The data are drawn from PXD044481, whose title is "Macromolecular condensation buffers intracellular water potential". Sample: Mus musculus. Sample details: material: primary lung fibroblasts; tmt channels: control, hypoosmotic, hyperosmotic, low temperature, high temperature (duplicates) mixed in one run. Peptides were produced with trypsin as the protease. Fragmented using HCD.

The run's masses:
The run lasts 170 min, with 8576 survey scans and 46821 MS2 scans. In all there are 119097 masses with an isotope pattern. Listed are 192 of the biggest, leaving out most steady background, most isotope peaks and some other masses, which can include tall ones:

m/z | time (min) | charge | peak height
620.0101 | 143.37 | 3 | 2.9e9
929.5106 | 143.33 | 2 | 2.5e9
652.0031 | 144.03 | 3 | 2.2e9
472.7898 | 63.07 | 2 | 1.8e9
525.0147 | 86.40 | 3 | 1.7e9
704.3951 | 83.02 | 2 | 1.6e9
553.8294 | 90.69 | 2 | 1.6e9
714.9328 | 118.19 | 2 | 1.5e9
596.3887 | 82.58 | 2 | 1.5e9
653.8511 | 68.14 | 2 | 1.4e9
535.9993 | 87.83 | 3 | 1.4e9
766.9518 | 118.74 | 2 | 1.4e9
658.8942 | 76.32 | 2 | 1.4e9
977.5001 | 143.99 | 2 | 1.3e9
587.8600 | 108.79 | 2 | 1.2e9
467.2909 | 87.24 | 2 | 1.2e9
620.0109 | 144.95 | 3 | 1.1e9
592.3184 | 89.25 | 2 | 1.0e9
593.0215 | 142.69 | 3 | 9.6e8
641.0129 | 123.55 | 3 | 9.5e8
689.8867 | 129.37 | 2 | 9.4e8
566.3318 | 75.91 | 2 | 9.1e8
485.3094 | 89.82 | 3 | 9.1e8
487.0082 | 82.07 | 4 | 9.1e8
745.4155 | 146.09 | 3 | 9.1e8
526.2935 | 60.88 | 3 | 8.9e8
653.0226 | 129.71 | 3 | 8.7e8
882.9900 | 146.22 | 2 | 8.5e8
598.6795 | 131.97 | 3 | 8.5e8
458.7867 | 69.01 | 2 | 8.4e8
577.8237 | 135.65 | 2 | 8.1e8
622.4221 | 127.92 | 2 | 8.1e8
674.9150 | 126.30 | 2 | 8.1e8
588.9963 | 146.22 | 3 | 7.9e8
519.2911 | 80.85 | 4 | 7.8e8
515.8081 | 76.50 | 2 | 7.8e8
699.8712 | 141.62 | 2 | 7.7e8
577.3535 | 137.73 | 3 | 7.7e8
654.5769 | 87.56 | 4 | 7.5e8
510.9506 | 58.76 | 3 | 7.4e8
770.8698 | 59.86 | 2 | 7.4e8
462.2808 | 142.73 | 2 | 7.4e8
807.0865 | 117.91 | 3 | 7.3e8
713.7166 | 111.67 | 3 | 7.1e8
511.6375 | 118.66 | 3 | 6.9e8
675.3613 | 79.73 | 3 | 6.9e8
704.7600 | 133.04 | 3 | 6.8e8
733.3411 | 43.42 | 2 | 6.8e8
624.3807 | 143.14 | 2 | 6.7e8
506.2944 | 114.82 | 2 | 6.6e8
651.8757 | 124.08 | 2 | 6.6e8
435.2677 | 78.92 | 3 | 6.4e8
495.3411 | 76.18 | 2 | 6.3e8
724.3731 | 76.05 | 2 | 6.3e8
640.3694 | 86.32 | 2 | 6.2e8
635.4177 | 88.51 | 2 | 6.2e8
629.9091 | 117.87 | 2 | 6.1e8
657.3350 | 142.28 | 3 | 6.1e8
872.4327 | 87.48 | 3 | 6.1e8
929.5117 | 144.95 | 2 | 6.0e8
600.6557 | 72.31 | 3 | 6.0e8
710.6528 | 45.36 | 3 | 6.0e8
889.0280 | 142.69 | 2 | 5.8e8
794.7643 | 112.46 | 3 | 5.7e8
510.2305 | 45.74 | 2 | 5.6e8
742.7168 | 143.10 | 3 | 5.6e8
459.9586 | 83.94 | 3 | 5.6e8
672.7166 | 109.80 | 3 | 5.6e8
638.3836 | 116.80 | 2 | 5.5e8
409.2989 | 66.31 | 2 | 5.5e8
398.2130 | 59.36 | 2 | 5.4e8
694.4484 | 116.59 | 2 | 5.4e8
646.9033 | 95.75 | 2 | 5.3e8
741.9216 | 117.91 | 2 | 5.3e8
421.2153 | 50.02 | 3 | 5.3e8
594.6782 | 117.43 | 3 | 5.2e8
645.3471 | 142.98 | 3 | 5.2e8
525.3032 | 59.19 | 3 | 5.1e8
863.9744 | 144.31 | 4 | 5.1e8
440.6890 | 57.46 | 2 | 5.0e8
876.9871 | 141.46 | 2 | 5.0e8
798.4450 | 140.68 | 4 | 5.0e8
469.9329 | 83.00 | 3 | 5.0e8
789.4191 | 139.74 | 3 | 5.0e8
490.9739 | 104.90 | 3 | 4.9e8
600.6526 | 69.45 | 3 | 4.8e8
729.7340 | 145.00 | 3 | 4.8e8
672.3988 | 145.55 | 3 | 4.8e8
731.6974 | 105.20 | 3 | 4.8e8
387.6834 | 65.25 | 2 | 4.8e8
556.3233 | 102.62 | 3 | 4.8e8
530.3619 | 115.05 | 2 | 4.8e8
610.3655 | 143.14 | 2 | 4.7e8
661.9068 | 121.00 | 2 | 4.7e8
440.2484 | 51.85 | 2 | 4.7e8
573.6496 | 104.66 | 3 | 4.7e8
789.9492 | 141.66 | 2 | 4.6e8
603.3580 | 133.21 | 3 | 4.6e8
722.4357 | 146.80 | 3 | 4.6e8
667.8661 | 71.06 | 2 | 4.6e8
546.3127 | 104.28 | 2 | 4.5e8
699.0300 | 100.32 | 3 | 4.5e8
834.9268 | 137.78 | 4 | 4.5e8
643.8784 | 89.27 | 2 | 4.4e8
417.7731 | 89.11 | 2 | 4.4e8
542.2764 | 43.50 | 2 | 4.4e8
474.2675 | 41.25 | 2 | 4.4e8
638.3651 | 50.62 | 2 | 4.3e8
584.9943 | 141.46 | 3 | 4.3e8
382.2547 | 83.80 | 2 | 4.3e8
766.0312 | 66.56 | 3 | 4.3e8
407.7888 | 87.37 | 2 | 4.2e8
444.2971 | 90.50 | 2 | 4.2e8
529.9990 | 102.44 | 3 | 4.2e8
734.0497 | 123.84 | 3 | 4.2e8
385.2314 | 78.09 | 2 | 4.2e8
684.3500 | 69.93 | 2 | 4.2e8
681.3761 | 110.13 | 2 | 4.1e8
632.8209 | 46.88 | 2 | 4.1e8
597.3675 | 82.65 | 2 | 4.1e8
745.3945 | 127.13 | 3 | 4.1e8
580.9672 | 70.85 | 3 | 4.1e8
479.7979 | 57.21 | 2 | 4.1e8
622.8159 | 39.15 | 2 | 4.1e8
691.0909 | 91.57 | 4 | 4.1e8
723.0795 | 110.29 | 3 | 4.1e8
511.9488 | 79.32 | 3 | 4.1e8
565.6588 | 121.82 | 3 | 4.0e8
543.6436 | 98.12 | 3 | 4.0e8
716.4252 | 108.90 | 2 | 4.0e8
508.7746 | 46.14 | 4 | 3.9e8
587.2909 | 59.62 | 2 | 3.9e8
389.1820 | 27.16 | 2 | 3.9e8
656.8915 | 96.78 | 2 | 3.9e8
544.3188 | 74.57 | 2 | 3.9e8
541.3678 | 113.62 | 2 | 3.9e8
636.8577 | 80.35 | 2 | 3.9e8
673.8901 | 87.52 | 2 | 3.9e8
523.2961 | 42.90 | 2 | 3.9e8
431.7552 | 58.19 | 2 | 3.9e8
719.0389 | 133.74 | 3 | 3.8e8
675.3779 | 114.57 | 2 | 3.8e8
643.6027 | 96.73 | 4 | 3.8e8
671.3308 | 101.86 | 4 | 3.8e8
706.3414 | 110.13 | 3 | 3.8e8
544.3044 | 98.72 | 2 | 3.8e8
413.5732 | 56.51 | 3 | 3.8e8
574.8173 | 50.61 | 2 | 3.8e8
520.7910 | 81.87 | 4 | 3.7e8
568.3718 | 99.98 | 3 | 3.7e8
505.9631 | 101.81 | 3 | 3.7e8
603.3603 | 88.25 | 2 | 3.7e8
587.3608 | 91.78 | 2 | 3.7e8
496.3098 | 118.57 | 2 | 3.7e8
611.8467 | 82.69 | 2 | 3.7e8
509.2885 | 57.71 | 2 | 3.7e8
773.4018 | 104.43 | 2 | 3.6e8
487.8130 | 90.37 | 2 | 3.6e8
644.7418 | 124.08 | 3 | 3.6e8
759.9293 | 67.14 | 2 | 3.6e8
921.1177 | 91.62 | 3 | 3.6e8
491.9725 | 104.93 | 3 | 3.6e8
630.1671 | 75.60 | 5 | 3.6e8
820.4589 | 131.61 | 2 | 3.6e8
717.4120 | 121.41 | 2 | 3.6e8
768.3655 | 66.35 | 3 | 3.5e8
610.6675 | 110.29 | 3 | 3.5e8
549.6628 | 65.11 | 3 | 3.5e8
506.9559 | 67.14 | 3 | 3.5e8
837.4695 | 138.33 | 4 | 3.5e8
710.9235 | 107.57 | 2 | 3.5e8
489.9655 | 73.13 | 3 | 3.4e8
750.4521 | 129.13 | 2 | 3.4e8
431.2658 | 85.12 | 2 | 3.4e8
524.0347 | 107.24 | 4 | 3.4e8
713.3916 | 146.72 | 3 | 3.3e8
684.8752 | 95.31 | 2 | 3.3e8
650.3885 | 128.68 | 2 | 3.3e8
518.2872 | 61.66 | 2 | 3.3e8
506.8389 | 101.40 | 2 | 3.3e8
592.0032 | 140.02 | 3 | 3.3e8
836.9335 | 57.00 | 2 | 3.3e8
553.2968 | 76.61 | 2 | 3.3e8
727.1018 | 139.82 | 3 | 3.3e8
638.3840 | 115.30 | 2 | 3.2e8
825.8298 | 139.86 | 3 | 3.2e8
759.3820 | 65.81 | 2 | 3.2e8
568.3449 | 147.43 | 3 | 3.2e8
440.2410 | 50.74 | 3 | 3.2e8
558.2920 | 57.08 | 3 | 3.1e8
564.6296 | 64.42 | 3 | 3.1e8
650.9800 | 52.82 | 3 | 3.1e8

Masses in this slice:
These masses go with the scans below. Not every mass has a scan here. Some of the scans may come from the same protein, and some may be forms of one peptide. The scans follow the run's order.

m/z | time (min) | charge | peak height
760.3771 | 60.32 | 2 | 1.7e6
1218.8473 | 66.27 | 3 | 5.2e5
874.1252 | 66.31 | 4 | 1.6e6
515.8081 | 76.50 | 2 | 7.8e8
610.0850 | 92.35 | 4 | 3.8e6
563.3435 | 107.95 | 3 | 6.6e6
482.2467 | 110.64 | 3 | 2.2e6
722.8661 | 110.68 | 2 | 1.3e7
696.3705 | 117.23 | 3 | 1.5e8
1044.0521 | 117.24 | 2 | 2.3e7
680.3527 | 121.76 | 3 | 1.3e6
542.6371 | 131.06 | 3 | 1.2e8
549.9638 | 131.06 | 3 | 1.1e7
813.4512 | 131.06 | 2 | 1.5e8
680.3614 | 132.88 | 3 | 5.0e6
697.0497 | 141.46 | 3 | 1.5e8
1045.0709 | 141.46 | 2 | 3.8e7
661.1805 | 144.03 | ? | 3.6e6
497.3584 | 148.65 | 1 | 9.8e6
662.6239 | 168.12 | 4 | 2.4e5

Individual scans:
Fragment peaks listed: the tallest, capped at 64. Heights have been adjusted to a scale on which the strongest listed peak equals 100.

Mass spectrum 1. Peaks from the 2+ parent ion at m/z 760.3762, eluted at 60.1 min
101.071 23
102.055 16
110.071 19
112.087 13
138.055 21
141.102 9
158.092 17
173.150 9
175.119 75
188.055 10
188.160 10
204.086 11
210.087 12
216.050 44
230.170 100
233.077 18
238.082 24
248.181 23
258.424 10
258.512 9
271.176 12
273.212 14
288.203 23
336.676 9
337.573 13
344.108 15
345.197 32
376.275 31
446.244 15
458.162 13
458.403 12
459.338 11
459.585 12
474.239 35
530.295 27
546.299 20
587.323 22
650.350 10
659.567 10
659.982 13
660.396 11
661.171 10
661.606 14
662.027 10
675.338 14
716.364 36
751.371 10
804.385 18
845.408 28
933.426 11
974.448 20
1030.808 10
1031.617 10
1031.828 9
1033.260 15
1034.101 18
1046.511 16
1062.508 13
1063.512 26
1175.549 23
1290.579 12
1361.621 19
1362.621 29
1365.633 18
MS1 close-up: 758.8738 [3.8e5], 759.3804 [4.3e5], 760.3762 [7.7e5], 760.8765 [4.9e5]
Fragment matches:
- y1, 175.12
- y2, 288.20
- y5, 546.30
- y6, 675.34
- y7, 804.39
- y8, 933.43
- y9, 1046.51
- y10, 1175.55
- b1, 345.20
- b2, 474.24
- b3, 587.32
- b4, 716.36
- b5, 845.41
- b6, 974.45
- y1-NH3, 158.09
- y2-NH3, 271.18
- a2, 446.24
- prec-H2O^2+, 751.37
- Imm-E, 102.06
- Imm-R-NH3, 112.09
- intact tag, 230.17
Rank 1: (tmt)-DELEEENGSLR (confidence 99%)
Protein: Sorting nexin-29 (Snx29, Q9D3S3)

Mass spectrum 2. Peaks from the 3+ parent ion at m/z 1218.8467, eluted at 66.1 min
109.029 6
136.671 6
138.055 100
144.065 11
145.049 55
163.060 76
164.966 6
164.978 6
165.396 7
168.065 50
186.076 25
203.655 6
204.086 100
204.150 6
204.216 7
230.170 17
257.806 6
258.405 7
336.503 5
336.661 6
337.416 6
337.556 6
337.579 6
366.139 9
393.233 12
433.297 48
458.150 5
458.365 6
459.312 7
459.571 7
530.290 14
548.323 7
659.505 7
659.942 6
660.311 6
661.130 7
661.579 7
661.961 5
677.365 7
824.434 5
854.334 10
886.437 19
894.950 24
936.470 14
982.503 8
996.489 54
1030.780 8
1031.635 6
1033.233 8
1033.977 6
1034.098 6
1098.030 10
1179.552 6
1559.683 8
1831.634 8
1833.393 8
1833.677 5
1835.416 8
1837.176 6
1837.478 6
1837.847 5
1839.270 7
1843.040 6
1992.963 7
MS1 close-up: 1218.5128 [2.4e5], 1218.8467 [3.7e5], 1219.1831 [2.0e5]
Fragment matches:
- y2, 433.30
- y3, 548.32
- y4, 677.37
- y5, 824.43
- y7, 982.50
- b1, 393.23
- b2, 530.29
- oxonium HexNAc fragment, 138.06
- oxonium HexNAc fragment, 144.07
- oxonium HexNAc-2H2O, 168.07
- oxonium HexNAc-H2O, 186.08
- oxonium HexNAc, 204.09
- oxonium HexHexNAc, 366.14
- Y0^2+, 894.95
- Y1^2+, 996.49
- Y2^2+, 1098.03
- intact tag, 230.17
Rank 1: (tmt)-YHYN(HexNAc2Hex9)GTFEDGK(tmt) via the M+1 peak (confidence 90%)
Protein: Peptidyl-prolyl cis-trans isomerase FKBP10 (Fkbp10, Q61576)

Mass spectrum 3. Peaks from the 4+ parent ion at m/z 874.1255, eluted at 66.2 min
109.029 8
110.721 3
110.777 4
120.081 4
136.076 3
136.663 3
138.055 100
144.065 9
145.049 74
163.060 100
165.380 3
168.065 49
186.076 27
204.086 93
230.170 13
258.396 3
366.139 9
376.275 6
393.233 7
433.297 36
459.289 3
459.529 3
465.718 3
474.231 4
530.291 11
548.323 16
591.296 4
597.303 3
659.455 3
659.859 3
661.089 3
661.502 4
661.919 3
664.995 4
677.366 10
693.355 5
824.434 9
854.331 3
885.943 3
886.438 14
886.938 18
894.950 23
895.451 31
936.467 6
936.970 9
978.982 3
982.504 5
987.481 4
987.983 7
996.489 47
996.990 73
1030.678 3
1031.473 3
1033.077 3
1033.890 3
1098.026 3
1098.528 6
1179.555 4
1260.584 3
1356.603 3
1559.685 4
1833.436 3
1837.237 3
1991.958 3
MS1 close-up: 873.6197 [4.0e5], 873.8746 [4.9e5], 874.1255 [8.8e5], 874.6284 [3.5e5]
Fragment matches:
- y1, 376.28
- y2, 433.30
- y3, 548.32
- y4, 677.37
- y5, 824.43
- y7, 982.50
- b1, 393.23
- b2, 530.29
- b3, 693.36
- b9, 1356.60
- b6-H2O^2+, 474.23
- oxonium HexNAc fragment, 138.06
- oxonium HexNAc fragment, 144.07
- oxonium HexNAc-2H2O, 168.07
- oxonium HexNAc-H2O, 186.08
- oxonium HexNAc, 204.09
- oxonium HexHexNAc, 366.14
- Y0^2+, 894.95
- Y1^2+, 996.49
- Y2^2+, 1098.03
- Y1, 1991.96
- Imm-F, 120.08
- Imm-Y, 136.08
- intact tag, 230.17
- Y0^2+ 13C, 895.45
- Y1^2+ 13C, 996.99
- Y2^2+ 13C, 1098.53
Rank 1: (tmt)-YHYN(HexNAc2Hex8)GTFEDGK(tmt) via the M+2 peak (confidence 90%)
Protein: Peptidyl-prolyl cis-trans isomerase FKBP10 (Fkbp10, Q61576)

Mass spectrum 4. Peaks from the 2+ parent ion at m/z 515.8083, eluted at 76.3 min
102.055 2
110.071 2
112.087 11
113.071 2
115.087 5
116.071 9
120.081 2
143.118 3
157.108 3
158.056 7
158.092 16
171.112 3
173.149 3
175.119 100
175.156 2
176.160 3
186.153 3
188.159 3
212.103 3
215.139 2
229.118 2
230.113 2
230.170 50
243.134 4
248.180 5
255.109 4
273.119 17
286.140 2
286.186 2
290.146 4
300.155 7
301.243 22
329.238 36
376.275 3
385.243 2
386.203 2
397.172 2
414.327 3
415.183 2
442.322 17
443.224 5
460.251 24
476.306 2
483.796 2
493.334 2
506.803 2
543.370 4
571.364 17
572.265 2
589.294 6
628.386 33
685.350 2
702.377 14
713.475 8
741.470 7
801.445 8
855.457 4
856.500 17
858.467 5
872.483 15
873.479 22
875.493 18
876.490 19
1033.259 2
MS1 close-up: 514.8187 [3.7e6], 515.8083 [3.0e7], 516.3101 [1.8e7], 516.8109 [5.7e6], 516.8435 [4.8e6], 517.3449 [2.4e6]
Fragment matches:
- y1, 175.12
- y2, 290.15
- y4, 460.25
- y5, 589.29
- y6, 702.38
- b1, 329.24
- b2, 442.32
- b3, 571.36
- b4, 628.39
- b5, 741.47
- b6, 856.50
- y1-H2O, 157.11
- y1-NH3, 158.09
- y2-NH3, 273.12
- y3-NH3, 386.20
- y4-NH3, 443.22
- y5-NH3, 572.27
- y6-NH3, 685.35
- a1, 301.24
- a2, 414.33
- a3, 543.37
- a5, 713.48
- prec-H2O^2+, 506.80
- internal-GL-CO, 143.12
- internal-GL, 171.11
- internal-IE-CO, 215.14
- internal-LD, 229.12
- internal-IE, 243.13
- internal-GLD, 286.14
- internal-IEG, 300.16
- internal-EGLD, 415.18
- Imm-E, 102.06
- Imm-R-NH3, 112.09
- intact tag, 230.17
Rank 1: (tmt)-VIEGLDR (confidence 99%)
Protein: Peptidyl-prolyl cis-trans isomerase FKBP10 (Fkbp10, Q61576)

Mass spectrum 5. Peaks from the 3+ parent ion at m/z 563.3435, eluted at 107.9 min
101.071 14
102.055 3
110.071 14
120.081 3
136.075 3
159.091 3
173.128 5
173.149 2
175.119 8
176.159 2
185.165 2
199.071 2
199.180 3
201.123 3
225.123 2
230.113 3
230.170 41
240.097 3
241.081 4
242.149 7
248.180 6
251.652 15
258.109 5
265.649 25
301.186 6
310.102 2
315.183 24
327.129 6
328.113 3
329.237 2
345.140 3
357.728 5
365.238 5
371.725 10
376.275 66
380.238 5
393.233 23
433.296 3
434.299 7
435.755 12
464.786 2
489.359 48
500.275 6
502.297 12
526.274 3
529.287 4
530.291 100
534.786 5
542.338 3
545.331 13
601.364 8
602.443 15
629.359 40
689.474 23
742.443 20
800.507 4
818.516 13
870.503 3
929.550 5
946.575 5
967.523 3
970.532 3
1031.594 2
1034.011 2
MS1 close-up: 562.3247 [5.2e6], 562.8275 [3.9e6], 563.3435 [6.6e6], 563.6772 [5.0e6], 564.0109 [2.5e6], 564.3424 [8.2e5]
Fragment matches:
- y1, 376.28
- y2, 489.36
- y3, 602.44
- y4, 689.47
- y5, 818.52
- y6, 946.58
- b1, 393.23
- b2, 530.29
- b2^2+, 265.65
- b3, 629.36
- b3^2+, 315.18
- b4, 742.44
- b4^2+, 371.73
- b5, 870.50
- b5^2+, 435.76
- b6^2+, 500.28
- y5-H2O, 800.51
- y6-NH3, 929.55
- y6-H2O^2+, 464.79
- b7-H2O^2+, 534.79
- a1, 365.24
- a2, 502.30
- a3, 601.36
- internal-SL-CO, 173.13
- internal-SL, 201.12
- internal-QE-CO, 230.11
- internal-QE-H2O, 240.10
- internal-LQ, 242.15
- internal-QE, 258.11
- internal-QES-H2O, 327.13
- internal-QES, 345.14
- Imm-Q, 101.07
- Imm-E, 102.06
- Imm-H, 110.07
- Imm-Y, 136.08
- intact tag, 230.17
Rank 1: (tmt)-YHVLQESLIK(tmt) (confidence 99%)
Protein: Myotubularin-related protein 9 (Mtmr9, Q9Z2D0)

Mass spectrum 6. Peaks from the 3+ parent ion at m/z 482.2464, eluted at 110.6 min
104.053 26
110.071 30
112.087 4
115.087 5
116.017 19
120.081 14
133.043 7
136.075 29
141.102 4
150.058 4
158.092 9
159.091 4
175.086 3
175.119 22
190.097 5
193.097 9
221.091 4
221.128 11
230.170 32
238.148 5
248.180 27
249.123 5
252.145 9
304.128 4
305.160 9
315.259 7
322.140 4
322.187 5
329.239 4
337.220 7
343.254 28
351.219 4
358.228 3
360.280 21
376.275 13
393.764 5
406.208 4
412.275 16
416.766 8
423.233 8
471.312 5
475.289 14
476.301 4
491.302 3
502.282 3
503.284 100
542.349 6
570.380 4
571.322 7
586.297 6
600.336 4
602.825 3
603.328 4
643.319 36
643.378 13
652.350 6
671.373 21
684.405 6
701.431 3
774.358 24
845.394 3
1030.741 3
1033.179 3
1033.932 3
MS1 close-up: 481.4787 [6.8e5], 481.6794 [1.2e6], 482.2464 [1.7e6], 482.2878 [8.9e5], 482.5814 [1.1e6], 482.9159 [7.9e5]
Fragment matches:
- y1, 175.12
- y2, 322.19
- y3, 423.23
- y4, 586.30
- y5, 643.32
- y6, 774.36
- y7, 845.39
- b1, 343.25
- b2, 503.28
- b3, 600.34
- b4, 671.37
- y1-NH3, 158.09
- y2-NH3, 305.16
- y3-NH3, 406.21
- a1, 315.26
- a2, 475.29
- a4, 643.38
- internal-GY-CO, 193.10
- internal-GY, 221.09
- internal-TF-CO, 221.13
- internal-TF, 249.12
- internal-GYT-H2O, 304.13
- internal-GYT, 322.14
- Imm-M, 104.05
- Imm-R-NH3, 112.09
- Imm-F, 120.08
- Imm-C(cam), 133.04
- Imm-Y, 136.08
- intact tag, 230.17
Rank 1: (tmt)-LC(cam)PAMGYTFR (confidence 99%)
Protein: Fibronectin type III domain-containing protein 3B (Fndc3b, Q6NWW9)

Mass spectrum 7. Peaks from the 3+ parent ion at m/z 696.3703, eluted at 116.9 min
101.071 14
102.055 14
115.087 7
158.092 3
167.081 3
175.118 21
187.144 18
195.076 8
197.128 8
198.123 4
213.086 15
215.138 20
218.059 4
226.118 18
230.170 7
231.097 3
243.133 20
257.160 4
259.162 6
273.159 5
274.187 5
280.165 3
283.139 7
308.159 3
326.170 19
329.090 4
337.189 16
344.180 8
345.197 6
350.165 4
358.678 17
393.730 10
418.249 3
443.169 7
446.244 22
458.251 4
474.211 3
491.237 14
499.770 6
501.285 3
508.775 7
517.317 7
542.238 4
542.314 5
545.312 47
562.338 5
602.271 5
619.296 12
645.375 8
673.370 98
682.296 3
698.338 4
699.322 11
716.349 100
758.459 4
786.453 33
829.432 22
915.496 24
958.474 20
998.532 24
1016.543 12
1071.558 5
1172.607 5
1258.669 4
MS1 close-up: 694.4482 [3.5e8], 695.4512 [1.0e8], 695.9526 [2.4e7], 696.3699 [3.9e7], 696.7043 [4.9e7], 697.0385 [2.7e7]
Fragment matches:
- y1, 175.12
- y2, 274.19
- y4, 491.24
- y5, 619.30
- y6, 716.35
- y6^2+, 358.68
- y7, 829.43
- y8, 958.47
- y9, 1071.56
- y10, 1172.61
- b1, 345.20
- b2, 446.24
- b3, 545.31
- b4, 673.37
- b5, 786.45
- b6, 915.50
- b7, 1016.54
- b9, 1258.67
- y1-NH3, 158.09
- y2-NH3, 257.16
- y4-NH3, 474.21
- y5-NH3, 602.27
- y6-NH3, 699.32
- y6-NH3^2+, 350.17
- b7-H2O, 998.53
- a2, 418.25
- a3, 517.32
- a4, 645.38
- a5, 758.46
- internal-TL-CO, 187.14
- internal-TL-H2O, 197.13
- internal-PQ-CO, 198.12
- internal-ET-H2O, 213.09
- internal-TL, 215.14
- internal-GC(cam), 218.06
- internal-PQ, 226.12
- internal-ET, 231.10
- internal-LE, 243.13
- internal-PQG, 283.14
- internal-LET-H2O, 326.17
- internal-LET, 344.18
- internal-PQGC(cam), 443.17
- internal-PQGC(cam)V, 542.24
- Imm-Q, 101.07
- Imm-E, 102.06
- intact tag, 230.17
Rank 1: (tmt)-DTVQLETLELPQGC(cam)VR (confidence 99%)
Protein: Peptidyl-prolyl cis-trans isomerase FKBP10 (Fkbp10, Q61576)

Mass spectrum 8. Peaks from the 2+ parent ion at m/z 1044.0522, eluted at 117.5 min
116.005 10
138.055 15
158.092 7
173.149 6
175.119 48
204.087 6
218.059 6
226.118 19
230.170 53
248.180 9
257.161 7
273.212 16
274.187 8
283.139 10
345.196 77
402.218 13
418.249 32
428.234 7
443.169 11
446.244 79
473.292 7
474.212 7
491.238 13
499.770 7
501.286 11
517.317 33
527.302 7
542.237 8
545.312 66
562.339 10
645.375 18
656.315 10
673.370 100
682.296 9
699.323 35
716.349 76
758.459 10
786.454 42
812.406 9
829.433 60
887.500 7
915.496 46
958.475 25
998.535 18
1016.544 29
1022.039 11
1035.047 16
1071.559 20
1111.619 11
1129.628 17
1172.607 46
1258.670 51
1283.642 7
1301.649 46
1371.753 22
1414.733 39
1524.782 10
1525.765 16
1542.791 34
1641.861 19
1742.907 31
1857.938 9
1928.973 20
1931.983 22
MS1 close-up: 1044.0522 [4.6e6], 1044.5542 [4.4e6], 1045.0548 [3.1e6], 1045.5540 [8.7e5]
The same neutral mass as scan 7, at another charge. Shared peaks include scan 7's y1, y2, y4, y6, y7, y8, y9 and y10.
Fragment matches:
- y1, 175.12
- y2, 274.19
- y4, 491.24
- y6, 716.35
- y7, 829.43
- y8, 958.48
- y9, 1071.56
- y10, 1172.61
- y11, 1301.65
- y12, 1414.73
- y13, 1542.79
- y14, 1641.86
- y15, 1742.91
- b1, 345.20
- b2, 446.24
- b3, 545.31
- b4, 673.37
- b5, 786.45
- b6, 915.50
- b7, 1016.54
- b8, 1129.63
- b9, 1258.67
- b10, 1371.75
- y1-NH3, 158.09
- y2-NH3, 257.16
- y4-NH3, 474.21
- y6-NH3, 699.32
- y7-NH3, 812.41
- y11-H2O, 1283.64
- y13-H2O, 1524.78
- y13-NH3, 1525.77
- b2-H2O, 428.23
- b3-H2O, 527.30
- b7-H2O, 998.54
- b8-H2O, 1111.62
- a2, 418.25
- a3, 517.32
- a4, 645.38
- a5, 758.46
- a6, 887.50
- prec-H2O^2+, 1035.05
- internal-GC(cam), 218.06
- internal-PQ, 226.12
- internal-PQG, 283.14
- internal-PQGC(cam), 443.17
- internal-PQGC(cam)V, 542.24
- intact tag, 230.17
Rank 1: (tmt)-DTVQLETLELPQGC(cam)VR (confidence 99%)
Protein: Peptidyl-prolyl cis-trans isomerase FKBP10 (Fkbp10, Q61576)

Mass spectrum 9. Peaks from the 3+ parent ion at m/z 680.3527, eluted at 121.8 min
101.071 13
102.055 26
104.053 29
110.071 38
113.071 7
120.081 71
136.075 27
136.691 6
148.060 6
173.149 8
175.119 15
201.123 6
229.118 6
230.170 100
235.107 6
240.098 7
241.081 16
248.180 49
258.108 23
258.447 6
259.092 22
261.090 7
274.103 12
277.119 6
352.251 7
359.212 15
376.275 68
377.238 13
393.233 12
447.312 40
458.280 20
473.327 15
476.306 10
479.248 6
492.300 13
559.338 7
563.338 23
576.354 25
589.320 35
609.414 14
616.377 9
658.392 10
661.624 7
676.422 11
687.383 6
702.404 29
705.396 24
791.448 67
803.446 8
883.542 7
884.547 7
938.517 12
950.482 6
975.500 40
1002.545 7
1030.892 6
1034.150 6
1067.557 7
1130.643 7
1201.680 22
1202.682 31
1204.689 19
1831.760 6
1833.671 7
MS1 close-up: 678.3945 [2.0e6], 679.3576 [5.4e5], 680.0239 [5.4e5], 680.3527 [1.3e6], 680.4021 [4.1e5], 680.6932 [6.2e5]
Fragment matches:
- y1, 376.28
- y2, 447.31
- y3, 576.35
- y4, 705.40
- y7, 950.48
- b1, 359.21
- b2, 458.28
- b3, 589.32
- b4, 702.40
- b5, 803.45
- b7, 975.50
- y4-H2O, 687.38
- internal-TGD, 274.10
- Imm-E, 102.06
- Imm-M, 104.05
- intact tag, 230.17
Rank 1: (tmt)-EVMLTGDLGGMEEAK(tmt) via the M+1 peak (confidence 90%)
Protein: Fibronectin type III domain-containing protein 3B (Fndc3b, Q6NWW9)

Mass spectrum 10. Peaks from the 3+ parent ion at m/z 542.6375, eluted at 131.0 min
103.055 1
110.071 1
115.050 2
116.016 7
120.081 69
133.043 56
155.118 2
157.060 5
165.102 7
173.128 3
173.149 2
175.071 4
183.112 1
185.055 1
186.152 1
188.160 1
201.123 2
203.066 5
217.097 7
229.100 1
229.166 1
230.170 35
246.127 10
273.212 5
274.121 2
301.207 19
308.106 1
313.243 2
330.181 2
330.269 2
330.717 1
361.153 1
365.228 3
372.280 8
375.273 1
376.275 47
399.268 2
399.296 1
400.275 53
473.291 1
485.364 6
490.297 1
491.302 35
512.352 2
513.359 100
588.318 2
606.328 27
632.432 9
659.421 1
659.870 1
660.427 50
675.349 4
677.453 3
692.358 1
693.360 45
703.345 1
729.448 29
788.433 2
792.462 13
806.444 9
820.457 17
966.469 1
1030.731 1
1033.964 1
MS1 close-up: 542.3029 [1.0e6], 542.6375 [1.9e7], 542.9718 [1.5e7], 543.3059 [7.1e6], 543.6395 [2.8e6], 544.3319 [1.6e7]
Fragment matches:
- y1, 376.28
- y2, 491.30
- y3, 606.33
- y4, 693.36
- y5, 806.44
- y6, 966.47
- b1, 301.21
- b2, 400.28
- b3, 513.36
- b4, 660.43
- b5, 820.46
- y2-H2O, 473.29
- y3-H2O, 588.32
- y4-H2O, 675.35
- y5-H2O, 788.43
- a1, 273.21
- a2, 372.28
- a3, 485.36
- a4, 632.43
- a5, 792.46
- internal-LS-CO, 173.13
- internal-SD-CO, 175.07
- internal-LS-H2O, 183.11
- internal-SD-H2O, 185.06
- internal-LS, 201.12
- internal-SD, 203.07
- internal-C(cam)L-CO, 246.13
- internal-C(cam)L, 274.12
- internal-FC(cam), 308.11
- internal-C(cam)LS, 361.15
- Imm-F, 120.08
- Imm-C(cam), 133.04
- intact tag, 230.17
Rank 1: (tmt)-AVLFC(cam)LSDDK(tmt) (confidence 99%)
Protein: Cofilin-2 (Cfl2, P45591)

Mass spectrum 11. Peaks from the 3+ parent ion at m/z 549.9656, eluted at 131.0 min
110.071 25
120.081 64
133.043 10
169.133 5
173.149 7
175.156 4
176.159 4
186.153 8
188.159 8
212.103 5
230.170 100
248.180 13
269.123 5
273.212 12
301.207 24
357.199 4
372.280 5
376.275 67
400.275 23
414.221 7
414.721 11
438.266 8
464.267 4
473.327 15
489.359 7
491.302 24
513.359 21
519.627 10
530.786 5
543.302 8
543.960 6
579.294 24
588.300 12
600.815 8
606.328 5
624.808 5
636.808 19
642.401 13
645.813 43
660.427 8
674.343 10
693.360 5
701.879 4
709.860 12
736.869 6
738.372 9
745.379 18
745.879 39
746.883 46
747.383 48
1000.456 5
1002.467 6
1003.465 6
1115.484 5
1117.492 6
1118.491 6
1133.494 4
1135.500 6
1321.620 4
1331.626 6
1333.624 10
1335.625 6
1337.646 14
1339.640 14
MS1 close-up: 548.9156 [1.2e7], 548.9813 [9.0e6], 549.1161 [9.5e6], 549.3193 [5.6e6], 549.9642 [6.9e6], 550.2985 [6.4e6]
Fragment matches: none made
Rank 1: unidentified

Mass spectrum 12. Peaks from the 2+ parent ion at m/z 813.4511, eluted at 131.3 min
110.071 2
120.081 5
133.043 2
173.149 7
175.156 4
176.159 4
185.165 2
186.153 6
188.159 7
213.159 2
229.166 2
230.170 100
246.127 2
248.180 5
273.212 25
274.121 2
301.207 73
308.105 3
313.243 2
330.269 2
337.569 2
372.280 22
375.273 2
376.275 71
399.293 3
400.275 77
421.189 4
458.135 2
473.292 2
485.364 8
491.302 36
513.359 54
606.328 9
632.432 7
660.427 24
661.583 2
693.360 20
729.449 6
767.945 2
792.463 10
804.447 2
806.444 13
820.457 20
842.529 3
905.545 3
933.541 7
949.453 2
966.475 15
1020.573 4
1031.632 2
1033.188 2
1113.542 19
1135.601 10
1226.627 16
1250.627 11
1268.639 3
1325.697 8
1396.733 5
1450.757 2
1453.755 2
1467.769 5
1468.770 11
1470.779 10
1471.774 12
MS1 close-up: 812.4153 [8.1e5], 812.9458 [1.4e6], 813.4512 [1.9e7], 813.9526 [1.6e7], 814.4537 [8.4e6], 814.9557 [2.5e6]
Same neutral mass as scan 10, at another charge and at about the same time. Recurring here: that scan's b4, b5, y1, y2, y3, y4, y5 and y6.
Fragment matches:
- y1, 376.28
- y2, 491.30
- y3, 606.33
- y4, 693.36
- y5, 806.44
- y6, 966.48
- y7, 1113.54
- y8, 1226.63
- y9, 1325.70
- b1, 301.21
- b2, 400.28
- b3, 513.36
- b4, 660.43
- b5, 820.46
- b6, 933.54
- b7, 1020.57
- b8, 1135.60
- b9, 1250.63
- y2-H2O, 473.29
- y6-NH3, 949.45
- a1, 273.21
- a2, 372.28
- a3, 485.36
- a4, 632.43
- a5, 792.46
- a6, 905.55
- prec-H2O^2+, 804.45
- internal-VL-CO, 185.17
- internal-VL, 213.16
- internal-C(cam)L-CO, 246.13
- internal-C(cam)L, 274.12
- internal-FC(cam), 308.11
- internal-LFC(cam), 421.19
- Imm-F, 120.08
- Imm-C(cam), 133.04
- intact tag, 230.17
Rank 1: (tmt)-AVLFC(cam)LSDDK(tmt) (confidence 99%)
Protein: Cofilin-2 (Cfl2, P45591)

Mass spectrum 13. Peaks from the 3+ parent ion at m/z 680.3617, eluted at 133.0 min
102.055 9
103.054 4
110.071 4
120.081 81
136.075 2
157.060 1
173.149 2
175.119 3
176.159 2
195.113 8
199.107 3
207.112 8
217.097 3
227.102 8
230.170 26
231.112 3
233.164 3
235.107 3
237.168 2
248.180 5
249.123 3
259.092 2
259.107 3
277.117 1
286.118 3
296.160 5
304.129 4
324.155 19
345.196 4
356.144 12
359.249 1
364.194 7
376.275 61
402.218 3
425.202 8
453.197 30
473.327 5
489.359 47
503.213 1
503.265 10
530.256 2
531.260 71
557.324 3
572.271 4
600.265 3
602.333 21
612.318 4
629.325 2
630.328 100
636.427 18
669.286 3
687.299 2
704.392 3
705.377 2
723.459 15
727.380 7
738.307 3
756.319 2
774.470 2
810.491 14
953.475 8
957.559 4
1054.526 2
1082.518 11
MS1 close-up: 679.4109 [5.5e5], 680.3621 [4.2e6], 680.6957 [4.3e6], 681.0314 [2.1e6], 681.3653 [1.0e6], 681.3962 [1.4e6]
Fragment matches:
- y1, 376.28
- y2, 489.36
- y3, 636.43
- y4, 723.46
- y5, 810.49
- y6, 957.56
- y10^2+, 705.38
- b1, 345.20
- b2, 402.22
- b3, 531.26
- b4, 630.33
- b5, 727.38
- b7, 953.48
- b8, 1082.52
- y1-NH3, 359.25
- b4-H2O, 612.32
- a3, 503.27
- a4, 602.33
- a8, 1054.53
- internal-PP, 195.11
- internal-PE-CO, 199.11
- internal-FS-CO, 207.11
- internal-FS-H2O, 217.10
- internal-PE, 227.10
- internal-FS, 235.11
- internal-EF-CO, 249.12
- internal-EE, 259.09
- internal-EF-H2O, 259.11
- internal-EF, 277.12
- internal-PPE, 324.16
- internal-PEE, 356.14
- internal-PPEE, 453.20
- internal-PEEF, 503.21
- internal-PPEEF, 600.27
- internal-PPEEFS, 687.30
- Imm-E, 102.06
- Imm-F, 120.08
- intact tag, 230.17
Rank 1: (tmt)-DGEVPPEEFSSFIK(tmt) (confidence 99%)
Protein: Peptidyl-prolyl cis-trans isomerase FKBP10 (Fkbp10, Q61576)

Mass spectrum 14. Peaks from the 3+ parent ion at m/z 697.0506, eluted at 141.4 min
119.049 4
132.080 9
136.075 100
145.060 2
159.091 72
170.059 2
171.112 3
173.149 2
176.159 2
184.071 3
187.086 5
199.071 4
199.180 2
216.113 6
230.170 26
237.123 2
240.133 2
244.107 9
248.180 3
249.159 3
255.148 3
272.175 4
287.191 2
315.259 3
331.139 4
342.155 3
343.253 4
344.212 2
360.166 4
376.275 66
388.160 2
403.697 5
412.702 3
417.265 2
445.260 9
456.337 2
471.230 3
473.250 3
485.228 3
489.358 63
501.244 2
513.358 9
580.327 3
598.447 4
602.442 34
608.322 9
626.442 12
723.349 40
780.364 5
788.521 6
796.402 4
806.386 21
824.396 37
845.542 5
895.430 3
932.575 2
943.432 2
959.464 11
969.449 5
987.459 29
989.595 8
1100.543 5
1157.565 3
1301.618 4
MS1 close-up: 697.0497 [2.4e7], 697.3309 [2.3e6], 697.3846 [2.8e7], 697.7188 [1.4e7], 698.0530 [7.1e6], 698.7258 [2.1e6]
Fragment matches:
- y1, 376.28
- y2, 489.36
- y3, 602.44
- y4, 788.52
- y5, 845.54
- y6, 932.58
- y7, 989.60
- b1, 287.19
- b2, 344.21
- b3, 445.26
- b4, 608.32
- b5, 723.35
- b6, 824.40
- b7, 987.46
- b8, 1100.54
- b9, 1157.57
- b11, 1301.62
- b6-H2O, 806.39
- b7-H2O, 969.45
- a3, 417.27
- a4, 580.33
- a6, 796.40
- a7, 959.46
- internal-GS, 145.06
- internal-IG, 171.11
- internal-GW-CO, 216.11
- internal-GW, 244.11
- internal-SGW, 331.14
- internal-GSGW, 388.16
- Imm-Y, 136.08
- Imm-W, 159.09
- intact tag, 230.17
Rank 1: (tmt)-GGTYDTYIGSGWLIK(tmt) (confidence 99%)
Protein: Peptidyl-prolyl cis-trans isomerase FKBP10 (Fkbp10, Q61576)

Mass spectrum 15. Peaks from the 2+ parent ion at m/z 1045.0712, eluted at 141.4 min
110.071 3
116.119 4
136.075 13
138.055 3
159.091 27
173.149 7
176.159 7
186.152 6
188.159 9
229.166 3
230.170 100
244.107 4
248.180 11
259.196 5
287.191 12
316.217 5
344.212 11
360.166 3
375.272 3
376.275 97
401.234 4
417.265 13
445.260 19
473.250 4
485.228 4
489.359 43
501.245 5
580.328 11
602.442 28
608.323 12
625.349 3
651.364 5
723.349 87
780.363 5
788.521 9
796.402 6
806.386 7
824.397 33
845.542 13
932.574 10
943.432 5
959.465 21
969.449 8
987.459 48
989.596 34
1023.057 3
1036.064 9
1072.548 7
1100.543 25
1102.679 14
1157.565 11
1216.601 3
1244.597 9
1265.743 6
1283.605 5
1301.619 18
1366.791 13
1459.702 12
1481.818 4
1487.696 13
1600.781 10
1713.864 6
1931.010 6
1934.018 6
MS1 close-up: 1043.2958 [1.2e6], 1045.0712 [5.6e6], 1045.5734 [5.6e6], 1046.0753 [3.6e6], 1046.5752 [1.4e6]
Same neutral mass as scan 14, at another charge and at about the same time. Recurring here: that scan's b11, y1, y2, y3, y4, y5, y6 and y7.
Fragment matches:
- y1, 376.28
- y2, 489.36
- y3, 602.44
- y4, 788.52
- y5, 845.54
- y6, 932.57
- y7, 989.60
- y8, 1102.68
- y9, 1265.74
- y10, 1366.79
- y11, 1481.82
- b1, 287.19
- b2, 344.21
- b3, 445.26
- b4, 608.32
- b5, 723.35
- b6, 824.40
- b7, 987.46
- b8, 1100.54
- b9, 1157.57
- b10, 1244.60
- b11, 1301.62
- b12, 1487.70
- b13, 1600.78
- b14, 1713.86
- b6-H2O, 806.39
- b7-H2O, 969.45
- b11-H2O, 1283.61
- a1, 259.20
- a2, 316.22
- a3, 417.27
- a4, 580.33
- a6, 796.40
- a7, 959.47
- a8, 1072.55
- a10, 1216.60
- a12, 1459.70
- prec-H2O^2+, 1036.06
- internal-GW, 244.11
- Imm-Y, 136.08
- Imm-W, 159.09
- intact tag, 230.17
Rank 1: (tmt)-GGTYDTYIGSGWLIK(tmt) (confidence 99%)
Protein: Peptidyl-prolyl cis-trans isomerase FKBP10 (Fkbp10, Q61576)

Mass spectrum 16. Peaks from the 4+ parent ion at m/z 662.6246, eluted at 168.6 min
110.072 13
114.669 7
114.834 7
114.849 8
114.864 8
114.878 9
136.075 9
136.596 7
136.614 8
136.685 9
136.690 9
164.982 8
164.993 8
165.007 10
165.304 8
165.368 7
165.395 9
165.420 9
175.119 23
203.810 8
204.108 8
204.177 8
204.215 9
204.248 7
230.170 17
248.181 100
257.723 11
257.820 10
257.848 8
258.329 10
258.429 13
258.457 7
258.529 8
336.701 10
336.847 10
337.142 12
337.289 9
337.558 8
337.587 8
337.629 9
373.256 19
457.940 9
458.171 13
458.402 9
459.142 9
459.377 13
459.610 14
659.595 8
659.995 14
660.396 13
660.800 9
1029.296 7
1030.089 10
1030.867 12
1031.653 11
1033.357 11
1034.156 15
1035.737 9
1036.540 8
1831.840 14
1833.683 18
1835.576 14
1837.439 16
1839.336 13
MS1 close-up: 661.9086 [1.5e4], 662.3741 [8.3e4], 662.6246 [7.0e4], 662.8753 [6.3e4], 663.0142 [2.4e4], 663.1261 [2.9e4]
Fragment matches: none made
Rank 1: unknown

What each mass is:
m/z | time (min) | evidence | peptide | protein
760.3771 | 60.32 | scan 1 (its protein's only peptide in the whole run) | (tmt)-DELEEENGSLR | Snx29 (rests on one peptide)
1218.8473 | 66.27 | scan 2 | (tmt)-YHYN(HexNAc2Hex9)GTFEDGK(tmt) via the M+1 peak | Fkbp10
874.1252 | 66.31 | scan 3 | (tmt)-YHYN(HexNAc2Hex8)GTFEDGK(tmt) via the M+2 peak | Fkbp10
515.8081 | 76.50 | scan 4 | (tmt)-VIEGLDR | Fkbp10
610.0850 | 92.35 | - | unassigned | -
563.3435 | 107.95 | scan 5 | (tmt)-YHVLQESLIK(tmt) | Mtmr9
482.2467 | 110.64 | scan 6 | (tmt)-LC(cam)PAMGYTFR | Fndc3b
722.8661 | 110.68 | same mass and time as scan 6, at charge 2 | (tmt)-LC(cam)PAMGYTFR | Fndc3b
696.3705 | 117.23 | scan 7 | (tmt)-DTVQLETLELPQGC(cam)VR | Fkbp10
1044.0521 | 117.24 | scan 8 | (tmt)-DTVQLETLELPQGC(cam)VR | Fkbp10
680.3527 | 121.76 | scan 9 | (tmt)-EVMLTGDLGGMEEAK(tmt) via the M+1 peak | Fndc3b
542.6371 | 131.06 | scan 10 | (tmt)-AVLFC(cam)LSDDK(tmt) | Cfl2
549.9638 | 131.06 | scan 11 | unassigned | -
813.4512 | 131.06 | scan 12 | (tmt)-AVLFC(cam)LSDDK(tmt) | Cfl2
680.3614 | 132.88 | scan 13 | (tmt)-DGEVPPEEFSSFIK(tmt) | Fkbp10
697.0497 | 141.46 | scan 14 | (tmt)-GGTYDTYIGSGWLIK(tmt) | Fkbp10
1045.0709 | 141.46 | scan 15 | (tmt)-GGTYDTYIGSGWLIK(tmt) | Fkbp10
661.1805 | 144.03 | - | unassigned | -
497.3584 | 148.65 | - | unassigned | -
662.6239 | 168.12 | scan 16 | unassigned | -

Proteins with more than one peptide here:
- Scans 2, 3, 4, 7, 8, 13, 14 and 15: 5 peptides of Peptidyl-prolyl cis-trans isomerase FKBP10 (Fkbp10, Q61576). These scans cover residues 66-76, 197-211, 265-280, 434-440 and 513-526 of its 581 residues.
- Scans 6 and 9: 2 peptides of Fibronectin type III domain-containing protein 3B (Fndc3b, Q6NWW9). These scans cover residues 444-453 and 1157-1171 of its 1207 residues.